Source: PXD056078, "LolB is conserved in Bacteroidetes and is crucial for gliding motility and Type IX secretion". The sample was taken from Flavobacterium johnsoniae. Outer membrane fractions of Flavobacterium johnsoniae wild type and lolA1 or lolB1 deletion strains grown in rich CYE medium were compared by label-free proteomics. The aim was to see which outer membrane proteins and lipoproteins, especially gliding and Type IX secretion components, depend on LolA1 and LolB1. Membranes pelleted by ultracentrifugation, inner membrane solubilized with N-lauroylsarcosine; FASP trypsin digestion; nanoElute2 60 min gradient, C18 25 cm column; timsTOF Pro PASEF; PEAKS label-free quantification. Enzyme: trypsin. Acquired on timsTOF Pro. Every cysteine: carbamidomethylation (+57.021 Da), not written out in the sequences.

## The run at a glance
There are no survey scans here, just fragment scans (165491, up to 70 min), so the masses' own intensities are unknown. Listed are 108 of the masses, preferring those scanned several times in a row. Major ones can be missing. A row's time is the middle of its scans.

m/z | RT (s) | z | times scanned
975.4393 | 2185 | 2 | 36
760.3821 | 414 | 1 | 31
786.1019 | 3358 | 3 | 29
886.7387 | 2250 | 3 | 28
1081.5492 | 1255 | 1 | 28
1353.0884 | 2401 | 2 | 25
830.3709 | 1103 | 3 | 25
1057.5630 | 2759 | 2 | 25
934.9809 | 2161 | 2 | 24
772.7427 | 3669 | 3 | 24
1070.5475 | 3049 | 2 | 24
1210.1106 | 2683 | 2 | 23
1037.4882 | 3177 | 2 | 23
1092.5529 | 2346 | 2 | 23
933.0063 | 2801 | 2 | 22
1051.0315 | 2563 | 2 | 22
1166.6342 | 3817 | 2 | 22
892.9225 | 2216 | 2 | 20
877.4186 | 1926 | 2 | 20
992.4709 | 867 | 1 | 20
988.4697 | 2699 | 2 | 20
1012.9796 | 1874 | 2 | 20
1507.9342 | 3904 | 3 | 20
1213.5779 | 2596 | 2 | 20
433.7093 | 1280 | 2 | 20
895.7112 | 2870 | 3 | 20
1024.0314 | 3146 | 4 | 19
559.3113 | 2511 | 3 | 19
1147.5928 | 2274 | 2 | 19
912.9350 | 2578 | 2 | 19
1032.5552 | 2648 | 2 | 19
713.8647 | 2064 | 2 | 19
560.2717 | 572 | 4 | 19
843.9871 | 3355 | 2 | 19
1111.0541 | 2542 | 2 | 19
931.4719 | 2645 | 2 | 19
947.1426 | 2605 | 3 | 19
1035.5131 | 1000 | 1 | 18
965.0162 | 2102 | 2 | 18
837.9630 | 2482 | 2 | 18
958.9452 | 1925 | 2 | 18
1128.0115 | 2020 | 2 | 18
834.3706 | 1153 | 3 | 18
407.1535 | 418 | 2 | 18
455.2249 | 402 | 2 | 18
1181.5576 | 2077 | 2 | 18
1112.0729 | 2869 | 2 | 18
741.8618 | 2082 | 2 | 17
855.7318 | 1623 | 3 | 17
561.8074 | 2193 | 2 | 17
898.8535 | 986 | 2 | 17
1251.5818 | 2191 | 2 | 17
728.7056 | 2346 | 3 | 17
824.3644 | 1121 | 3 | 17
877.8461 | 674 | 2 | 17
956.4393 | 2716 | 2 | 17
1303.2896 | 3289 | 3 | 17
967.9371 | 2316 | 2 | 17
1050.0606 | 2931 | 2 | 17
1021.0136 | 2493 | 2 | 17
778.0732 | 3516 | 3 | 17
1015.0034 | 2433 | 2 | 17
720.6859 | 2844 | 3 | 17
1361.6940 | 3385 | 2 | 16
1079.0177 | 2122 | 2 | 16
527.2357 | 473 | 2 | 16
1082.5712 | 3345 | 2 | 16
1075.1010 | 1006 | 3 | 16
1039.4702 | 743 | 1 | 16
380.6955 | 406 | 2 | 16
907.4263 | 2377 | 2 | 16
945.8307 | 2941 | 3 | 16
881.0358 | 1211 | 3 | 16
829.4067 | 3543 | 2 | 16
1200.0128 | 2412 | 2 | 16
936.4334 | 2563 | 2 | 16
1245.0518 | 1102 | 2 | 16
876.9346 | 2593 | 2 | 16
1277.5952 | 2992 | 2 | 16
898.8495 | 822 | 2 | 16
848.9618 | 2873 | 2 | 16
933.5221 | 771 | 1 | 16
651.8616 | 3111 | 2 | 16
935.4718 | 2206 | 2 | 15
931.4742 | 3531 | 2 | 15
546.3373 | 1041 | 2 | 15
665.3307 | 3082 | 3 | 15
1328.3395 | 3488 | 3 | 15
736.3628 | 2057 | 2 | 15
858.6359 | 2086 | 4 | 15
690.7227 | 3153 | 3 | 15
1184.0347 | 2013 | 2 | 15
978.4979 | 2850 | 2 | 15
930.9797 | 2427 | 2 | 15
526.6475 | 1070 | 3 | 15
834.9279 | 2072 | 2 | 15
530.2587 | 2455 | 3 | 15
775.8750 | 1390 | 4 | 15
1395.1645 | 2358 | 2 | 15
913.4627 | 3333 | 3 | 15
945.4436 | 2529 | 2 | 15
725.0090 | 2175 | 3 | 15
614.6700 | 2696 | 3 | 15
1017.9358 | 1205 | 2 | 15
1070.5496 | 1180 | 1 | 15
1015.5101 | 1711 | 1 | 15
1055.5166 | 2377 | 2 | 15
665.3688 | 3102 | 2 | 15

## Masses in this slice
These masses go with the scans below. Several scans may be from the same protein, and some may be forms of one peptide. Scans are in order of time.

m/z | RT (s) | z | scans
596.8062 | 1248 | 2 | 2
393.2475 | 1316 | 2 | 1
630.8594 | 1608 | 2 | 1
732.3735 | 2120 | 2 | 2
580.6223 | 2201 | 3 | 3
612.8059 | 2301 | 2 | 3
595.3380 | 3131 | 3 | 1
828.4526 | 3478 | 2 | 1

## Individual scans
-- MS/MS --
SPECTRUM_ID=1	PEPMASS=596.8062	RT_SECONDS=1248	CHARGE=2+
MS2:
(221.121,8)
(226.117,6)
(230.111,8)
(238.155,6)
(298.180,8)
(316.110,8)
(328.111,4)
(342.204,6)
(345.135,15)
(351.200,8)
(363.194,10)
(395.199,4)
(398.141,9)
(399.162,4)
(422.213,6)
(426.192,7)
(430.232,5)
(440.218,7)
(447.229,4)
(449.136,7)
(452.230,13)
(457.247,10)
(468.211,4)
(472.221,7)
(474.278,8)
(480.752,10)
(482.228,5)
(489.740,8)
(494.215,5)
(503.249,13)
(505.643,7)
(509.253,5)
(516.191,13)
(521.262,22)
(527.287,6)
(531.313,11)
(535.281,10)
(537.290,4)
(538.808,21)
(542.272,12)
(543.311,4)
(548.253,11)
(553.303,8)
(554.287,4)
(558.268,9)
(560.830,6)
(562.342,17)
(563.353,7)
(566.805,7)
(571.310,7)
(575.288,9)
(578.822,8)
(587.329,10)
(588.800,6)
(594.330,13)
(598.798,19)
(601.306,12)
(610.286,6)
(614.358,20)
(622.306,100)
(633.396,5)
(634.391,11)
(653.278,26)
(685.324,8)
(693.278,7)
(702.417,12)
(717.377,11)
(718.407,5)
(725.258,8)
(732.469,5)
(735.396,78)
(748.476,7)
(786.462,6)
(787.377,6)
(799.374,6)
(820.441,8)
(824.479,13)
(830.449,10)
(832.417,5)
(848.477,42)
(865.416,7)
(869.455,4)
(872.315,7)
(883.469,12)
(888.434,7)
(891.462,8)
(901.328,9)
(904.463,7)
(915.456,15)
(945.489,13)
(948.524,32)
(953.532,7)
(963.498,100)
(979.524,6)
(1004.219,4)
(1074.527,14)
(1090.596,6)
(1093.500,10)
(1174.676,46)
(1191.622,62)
Marked peaks: b2 230.111 | b3-NH3 328.111 | int. DLI 342.204 | b3 345.135 | y3 363.194 | b4-H2O 440.218 | y5-H2O 503.249 | y5 521.262 | b5-H2O 553.303 | b5-NH3 554.287 | b5 571.310 | y6 622.306 | y7-H2O 717.377 | y7 735.396 | y8-H2O 830.449 | y8 848.477 | y9-H2O 945.489 | y9 963.498 | y10-NH3 1074.527
Top hit: TQDLITGTTDK
Reliability: confident
From: Galanin (Fjoh_2125, A5FI20)

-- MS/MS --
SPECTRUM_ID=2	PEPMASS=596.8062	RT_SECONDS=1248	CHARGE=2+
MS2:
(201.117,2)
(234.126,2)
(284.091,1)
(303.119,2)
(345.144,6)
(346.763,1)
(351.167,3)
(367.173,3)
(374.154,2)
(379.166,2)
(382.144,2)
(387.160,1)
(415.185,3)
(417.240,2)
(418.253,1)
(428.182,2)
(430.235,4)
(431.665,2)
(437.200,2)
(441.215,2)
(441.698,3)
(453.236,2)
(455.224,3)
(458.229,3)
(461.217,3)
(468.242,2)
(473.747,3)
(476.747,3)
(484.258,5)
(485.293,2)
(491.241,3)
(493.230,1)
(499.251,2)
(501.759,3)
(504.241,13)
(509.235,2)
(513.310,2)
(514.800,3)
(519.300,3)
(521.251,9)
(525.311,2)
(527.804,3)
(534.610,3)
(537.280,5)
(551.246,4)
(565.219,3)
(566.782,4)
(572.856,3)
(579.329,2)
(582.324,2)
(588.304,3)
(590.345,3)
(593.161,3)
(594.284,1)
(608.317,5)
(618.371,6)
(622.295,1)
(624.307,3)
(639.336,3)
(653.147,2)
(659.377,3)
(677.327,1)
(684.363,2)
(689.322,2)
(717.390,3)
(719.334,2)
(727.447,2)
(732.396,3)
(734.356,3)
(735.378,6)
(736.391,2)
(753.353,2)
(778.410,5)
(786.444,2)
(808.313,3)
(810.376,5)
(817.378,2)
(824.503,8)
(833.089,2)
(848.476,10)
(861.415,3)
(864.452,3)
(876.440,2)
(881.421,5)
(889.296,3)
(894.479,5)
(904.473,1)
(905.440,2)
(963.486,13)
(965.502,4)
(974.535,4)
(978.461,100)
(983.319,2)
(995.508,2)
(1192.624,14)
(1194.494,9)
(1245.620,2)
Same precursor as scan 1 and at about the same time. Recurring here: scan 1's b3, y5, y6, y8 and y9.
Marked peaks: b3 345.144 | b4 458.229 | y9-NH3^2+ 473.747 | y5 521.251 | y10-H2O^2+ 537.280 | y6 622.295 | y7 735.378 | y8 848.476 | y9 963.486
Top hit: TQDLITGTTDK
Reliability: probable
From: Galanin (Fjoh_2125, A5FI20)

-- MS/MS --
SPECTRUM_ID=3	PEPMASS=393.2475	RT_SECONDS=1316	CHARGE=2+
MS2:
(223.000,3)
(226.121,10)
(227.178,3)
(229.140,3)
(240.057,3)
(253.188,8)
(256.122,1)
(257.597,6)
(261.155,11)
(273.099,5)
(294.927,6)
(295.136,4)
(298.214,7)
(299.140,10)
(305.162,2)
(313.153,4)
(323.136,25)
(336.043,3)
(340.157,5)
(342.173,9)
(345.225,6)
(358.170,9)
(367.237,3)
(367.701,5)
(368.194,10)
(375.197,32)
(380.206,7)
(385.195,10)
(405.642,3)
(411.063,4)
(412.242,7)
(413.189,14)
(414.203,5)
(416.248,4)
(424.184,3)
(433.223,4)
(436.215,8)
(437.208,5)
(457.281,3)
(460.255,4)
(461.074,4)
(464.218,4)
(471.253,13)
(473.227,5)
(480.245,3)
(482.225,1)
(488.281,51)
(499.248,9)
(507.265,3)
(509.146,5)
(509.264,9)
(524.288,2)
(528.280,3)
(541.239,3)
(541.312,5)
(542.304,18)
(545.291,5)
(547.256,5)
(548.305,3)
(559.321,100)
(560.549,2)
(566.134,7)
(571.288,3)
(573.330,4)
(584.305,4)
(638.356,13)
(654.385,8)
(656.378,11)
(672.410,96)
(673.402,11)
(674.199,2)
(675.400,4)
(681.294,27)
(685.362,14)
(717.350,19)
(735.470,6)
Marked peaks: b2 227.178 | y2 261.155 | b3 298.214 | y3-NH3 358.170 | y3 375.197 | y4-NH3 471.253 | y4 488.281 | y5-NH3 542.304 | y5 559.321 | y6 672.410
Top hit: ILALNNK
Reliability: confident
From: Galanin (Fjoh_2125, A5FI20)

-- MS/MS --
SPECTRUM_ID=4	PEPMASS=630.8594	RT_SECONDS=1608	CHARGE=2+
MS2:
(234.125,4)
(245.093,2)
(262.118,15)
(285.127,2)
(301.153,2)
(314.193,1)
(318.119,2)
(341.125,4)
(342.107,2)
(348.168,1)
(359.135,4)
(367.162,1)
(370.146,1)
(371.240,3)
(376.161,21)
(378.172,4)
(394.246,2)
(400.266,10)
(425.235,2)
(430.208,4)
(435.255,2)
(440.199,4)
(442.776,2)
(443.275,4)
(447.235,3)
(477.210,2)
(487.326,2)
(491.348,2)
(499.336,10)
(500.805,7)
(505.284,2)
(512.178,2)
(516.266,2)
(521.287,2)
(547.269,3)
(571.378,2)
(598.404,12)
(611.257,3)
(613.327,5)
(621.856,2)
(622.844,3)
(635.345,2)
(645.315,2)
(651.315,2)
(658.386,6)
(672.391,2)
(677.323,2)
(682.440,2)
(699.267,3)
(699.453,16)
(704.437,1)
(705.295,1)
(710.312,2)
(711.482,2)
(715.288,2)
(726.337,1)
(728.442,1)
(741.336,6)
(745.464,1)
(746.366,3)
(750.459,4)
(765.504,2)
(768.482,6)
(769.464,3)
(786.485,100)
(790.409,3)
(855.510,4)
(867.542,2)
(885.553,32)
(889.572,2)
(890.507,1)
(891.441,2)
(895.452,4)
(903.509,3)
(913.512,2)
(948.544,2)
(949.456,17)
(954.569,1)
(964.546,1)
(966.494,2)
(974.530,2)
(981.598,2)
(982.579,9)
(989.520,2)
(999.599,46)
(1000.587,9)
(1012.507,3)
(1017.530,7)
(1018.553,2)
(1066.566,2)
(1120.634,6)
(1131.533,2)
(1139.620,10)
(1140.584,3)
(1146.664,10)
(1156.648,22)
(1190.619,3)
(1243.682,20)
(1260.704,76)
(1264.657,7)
Marked peaks: a2 234.125 | b2-NH3 245.093 | b2 262.118 | int. NVS 301.153 | a3 348.168 | b3-NH3 359.135 | b3 376.161 | y3 400.266 | y8^2+ 443.275 | y4 499.336 | y5 598.404 | prec-H2O^2+ 621.856 | y6 699.453 | y7-H2O 768.482 | y7-NH3 769.464 | y7 786.485 | y8-H2O 867.542 | y8 885.553 | y9-H2O 981.598 | y9-NH3 982.579 | y9 999.599 | y10 1146.664 | prec 1260.704
Top hit: NFNVSTVVRPK
Reliability: confident
From: Galanin (Fjoh_2125, A5FI20)

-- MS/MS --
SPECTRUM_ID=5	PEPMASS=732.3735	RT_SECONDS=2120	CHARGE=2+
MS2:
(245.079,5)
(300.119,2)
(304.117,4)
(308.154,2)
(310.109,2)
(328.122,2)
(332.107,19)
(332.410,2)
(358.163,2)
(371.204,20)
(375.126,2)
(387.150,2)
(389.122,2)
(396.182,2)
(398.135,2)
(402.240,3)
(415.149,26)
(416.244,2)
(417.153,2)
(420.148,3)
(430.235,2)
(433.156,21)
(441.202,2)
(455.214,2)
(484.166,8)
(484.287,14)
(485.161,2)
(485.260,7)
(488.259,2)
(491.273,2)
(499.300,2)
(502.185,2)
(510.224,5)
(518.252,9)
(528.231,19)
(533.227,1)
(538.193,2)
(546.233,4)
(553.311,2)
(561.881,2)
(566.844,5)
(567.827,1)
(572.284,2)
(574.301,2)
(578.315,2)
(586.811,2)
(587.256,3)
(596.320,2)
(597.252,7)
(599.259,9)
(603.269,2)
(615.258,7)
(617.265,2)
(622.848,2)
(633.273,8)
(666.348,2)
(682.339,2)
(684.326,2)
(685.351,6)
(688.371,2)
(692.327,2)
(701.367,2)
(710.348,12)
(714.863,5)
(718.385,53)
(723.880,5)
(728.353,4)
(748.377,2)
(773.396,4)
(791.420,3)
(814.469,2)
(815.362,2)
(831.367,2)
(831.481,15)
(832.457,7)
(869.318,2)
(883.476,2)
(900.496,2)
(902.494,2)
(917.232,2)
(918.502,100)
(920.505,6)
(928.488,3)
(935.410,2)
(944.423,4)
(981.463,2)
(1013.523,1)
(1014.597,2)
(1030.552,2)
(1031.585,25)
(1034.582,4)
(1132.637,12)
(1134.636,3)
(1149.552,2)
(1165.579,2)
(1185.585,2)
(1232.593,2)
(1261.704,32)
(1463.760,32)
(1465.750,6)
Marked peaks: a3 304.117 | b3 332.107 | y3 371.204 | b4-H2O 415.149 | y7^2+ 416.244 | b4 433.156 | y4 484.287 | b5-H2O 528.231 | b5 546.233 | b6-H2O 615.258 | b6 633.273 | y6-NH3 701.367 | y6 718.385 | b7-H2O 728.353 | y7 831.481 | y8-H2O 900.496 | y8 918.502 | y9 1031.585 | y10 1132.637
Top hit: SDETISISFIHSK
Reliability: confident
From: Galanin (Fjoh_2125, A5FI20)

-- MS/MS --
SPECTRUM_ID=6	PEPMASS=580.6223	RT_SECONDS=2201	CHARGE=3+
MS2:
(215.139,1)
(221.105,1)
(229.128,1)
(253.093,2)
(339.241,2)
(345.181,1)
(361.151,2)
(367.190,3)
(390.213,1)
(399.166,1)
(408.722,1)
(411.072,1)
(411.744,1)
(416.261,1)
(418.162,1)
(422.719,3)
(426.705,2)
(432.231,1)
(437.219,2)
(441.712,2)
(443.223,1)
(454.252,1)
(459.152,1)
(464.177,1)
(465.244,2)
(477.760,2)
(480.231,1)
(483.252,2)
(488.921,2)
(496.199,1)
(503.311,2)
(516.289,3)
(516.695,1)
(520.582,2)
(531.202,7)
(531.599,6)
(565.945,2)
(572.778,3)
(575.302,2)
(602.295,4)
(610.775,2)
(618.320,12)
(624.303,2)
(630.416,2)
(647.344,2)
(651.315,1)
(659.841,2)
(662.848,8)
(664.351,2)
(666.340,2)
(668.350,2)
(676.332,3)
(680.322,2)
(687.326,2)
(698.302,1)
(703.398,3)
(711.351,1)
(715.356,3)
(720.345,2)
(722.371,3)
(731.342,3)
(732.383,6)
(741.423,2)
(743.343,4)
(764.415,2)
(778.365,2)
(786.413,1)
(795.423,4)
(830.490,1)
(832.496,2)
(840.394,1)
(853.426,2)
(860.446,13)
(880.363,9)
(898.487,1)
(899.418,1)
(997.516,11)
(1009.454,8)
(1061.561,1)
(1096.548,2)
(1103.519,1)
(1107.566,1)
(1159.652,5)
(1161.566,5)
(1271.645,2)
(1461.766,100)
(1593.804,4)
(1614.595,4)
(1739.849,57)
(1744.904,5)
Marked peaks: int. HD 253.093 | y3 390.213 | int. HDIV 465.244 | b4 531.202 | y13^3+ 531.599 | y5 618.320 | y11^2+ 662.848 | a6 715.356 | y12-H2O^2+ 722.371 | b6 743.343 | y7 860.446 | y8 997.516 | b8 1009.454 | y12 1461.766 | prec 1739.849
Top hit: FMHDIVHELDLNTR
Reliability: confident
From: Galanin (Fjoh_2125, A5FI20)

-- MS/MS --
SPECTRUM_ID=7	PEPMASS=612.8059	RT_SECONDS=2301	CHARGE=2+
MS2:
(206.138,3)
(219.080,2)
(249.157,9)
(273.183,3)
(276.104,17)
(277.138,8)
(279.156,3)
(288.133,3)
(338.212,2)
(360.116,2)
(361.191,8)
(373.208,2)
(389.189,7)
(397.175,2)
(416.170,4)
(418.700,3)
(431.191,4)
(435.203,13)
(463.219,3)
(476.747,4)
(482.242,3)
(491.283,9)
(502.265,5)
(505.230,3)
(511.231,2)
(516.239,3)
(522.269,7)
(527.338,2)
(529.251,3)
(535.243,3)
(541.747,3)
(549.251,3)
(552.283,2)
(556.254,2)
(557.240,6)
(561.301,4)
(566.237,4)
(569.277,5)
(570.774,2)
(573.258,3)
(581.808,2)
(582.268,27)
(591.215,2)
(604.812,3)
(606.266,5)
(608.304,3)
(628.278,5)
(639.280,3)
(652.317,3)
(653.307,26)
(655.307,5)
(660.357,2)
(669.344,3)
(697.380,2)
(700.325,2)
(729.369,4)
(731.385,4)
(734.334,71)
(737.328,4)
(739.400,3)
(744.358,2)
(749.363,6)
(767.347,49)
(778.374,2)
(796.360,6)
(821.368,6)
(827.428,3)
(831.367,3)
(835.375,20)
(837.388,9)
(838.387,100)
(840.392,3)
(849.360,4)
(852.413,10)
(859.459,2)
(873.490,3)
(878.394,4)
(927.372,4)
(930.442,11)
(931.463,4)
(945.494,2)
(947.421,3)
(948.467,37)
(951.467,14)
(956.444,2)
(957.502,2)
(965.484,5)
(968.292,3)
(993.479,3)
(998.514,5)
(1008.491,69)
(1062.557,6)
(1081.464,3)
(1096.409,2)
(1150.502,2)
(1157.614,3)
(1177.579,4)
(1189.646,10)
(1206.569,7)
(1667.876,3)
Marked peaks: a2 249.157 | y3 435.203 | b4 491.283 | y9-H2O^2+ 522.269 | y4 566.237 | y6 734.334 | y7 835.375 | y8-H2O 930.442 | y8 948.467
Top hit: YILTPAMMER
Reliability: confident
From: Galanin (Fjoh_2125, A5FI20)
Likely co-fragmented peptide: SMGLANAFMER, 2+, precursor 613.79. Ions: b2 219.080 | y4 582.268 | y5 653.307 | y6 767.347 | y7 838.387 | y8 951.467 | y9 1008.491

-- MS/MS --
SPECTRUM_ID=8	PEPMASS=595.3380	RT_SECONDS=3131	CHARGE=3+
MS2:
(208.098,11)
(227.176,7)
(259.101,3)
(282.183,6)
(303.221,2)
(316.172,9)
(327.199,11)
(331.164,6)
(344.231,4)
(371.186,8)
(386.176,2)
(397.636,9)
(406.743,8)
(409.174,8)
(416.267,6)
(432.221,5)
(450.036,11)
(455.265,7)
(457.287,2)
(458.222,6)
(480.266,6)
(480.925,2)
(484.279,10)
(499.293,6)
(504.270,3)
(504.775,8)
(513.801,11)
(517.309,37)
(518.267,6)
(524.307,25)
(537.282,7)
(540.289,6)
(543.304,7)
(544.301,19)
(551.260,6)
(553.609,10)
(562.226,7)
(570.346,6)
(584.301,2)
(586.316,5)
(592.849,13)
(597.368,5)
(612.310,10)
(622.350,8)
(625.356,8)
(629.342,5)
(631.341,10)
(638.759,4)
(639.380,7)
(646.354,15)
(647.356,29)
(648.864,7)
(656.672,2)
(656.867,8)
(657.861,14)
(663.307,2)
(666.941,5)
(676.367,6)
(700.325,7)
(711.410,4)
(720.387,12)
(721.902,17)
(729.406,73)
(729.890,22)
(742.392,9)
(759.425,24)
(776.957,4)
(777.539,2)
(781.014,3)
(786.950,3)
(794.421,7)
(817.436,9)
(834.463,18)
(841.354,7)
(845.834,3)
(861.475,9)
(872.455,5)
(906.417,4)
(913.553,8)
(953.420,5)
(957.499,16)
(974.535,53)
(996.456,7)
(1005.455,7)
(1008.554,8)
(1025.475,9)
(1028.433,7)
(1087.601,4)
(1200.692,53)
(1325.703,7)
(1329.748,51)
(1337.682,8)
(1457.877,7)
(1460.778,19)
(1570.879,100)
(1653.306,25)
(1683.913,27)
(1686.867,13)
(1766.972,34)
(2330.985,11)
Marked peaks: int. IL 227.176 | b3 327.199 | b4 455.265 | int. NTLE 458.222 | int. LQEI 484.279 | y4-H2O 499.293 | y4 517.309 | y9^2+ 544.301 | b5 584.301 | y5 646.354 | y11-NH3^2+ 656.867 | y12-H2O^2+ 720.387 | y12^2+ 729.406 | y6 759.425 | y14-NH3^2+ 834.463 | y8-NH3 957.499 | y8 974.535 | b9-NH3 1008.554 | y9 1087.601 | y10 1200.692 | y11 1329.748 | y13 1570.879
Top hit: VNLQEILNTLEVDRK
Reliability: confident
From: Galanin (Fjoh_2125, A5FI20)

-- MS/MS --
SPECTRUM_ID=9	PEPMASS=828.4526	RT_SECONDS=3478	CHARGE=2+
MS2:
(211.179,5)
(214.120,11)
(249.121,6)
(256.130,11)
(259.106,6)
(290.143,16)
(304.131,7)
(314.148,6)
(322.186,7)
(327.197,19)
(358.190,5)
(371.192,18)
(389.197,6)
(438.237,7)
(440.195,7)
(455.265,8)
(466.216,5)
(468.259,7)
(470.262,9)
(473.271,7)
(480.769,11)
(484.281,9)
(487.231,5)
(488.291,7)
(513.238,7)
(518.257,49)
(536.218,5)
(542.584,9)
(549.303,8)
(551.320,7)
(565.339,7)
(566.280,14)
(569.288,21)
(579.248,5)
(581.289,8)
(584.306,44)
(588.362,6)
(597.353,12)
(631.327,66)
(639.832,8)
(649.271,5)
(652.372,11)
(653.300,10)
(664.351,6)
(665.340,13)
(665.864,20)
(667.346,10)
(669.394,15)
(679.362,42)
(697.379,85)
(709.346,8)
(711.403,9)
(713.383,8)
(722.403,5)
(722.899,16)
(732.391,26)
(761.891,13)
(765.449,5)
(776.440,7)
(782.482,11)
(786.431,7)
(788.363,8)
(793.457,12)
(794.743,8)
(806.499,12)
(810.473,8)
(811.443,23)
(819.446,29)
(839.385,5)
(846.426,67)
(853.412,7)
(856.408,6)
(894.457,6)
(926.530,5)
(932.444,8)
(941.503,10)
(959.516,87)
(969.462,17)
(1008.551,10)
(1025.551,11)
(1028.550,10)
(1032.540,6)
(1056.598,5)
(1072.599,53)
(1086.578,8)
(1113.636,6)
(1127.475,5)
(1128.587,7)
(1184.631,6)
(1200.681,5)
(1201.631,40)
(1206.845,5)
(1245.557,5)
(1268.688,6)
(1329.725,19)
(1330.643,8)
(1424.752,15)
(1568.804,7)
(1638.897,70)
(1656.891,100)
Compared with scan 8, this peptide measures about 128.10 Da lighter. The peaks in common include that scan's b3, b4 and b5. Shifted by that mass: that scan's y5 to 518.257 (y4 here), y8 to 846.426 (y7 here), y9 to 959.516 (y8 here), y10 to 1072.599 (y9 here), y11 to 1201.631 (y10 here).
Marked peaks: b2 214.120 | y2 290.143 | b3 327.197 | int. LQE 371.192 | b4-NH3 438.237 | b4 455.265 | int. EILN 470.262 | y4 518.257 | b5 584.306 | a6 669.394 | b6 697.379 | y12-NH3^2+ 713.383 | y6 732.391 | a7 782.482 | b7-NH3 793.457 | b7 810.473 | prec-H2O^2+ 819.446 | y7 846.426 | y8-H2O 941.503 | y8 959.516 | b9-NH3 1008.551 | b9 1025.551 | y9 1072.599 | y10-NH3 1184.631 | y10 1201.631 | y11 1329.725 | y12-H2O 1424.752
Top hit: VNLQEILNTLEVDR
Reliability: confident
From: Galanin (Fjoh_2125, A5FI20)

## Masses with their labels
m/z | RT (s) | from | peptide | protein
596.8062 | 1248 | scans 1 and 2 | TQDLITGTTDK | Galanin (A5FI20)
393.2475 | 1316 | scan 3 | ILALNNK | Galanin (A5FI20)
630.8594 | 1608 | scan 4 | NFNVSTVVRPK | Galanin (A5FI20)
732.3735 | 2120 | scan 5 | SDETISISFIHSK | Galanin (A5FI20)
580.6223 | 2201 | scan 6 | FMHDIVHELDLNTR | Galanin (A5FI20)
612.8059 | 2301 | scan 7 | YILTPAMMER | Galanin (A5FI20)
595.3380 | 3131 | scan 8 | VNLQEILNTLEVDRK | Galanin (A5FI20)
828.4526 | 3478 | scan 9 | VNLQEILNTLEVDR | Galanin (A5FI20)

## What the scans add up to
- Scans 1, 2, 3, 4, 5, 6, 7, 8 and 9: 8 peptides of Galanin (Fjoh_2125, A5FI20). These scans cover residues 9-23, 128-138, 180-190, 236-265 and 300-313 of its 318 residues.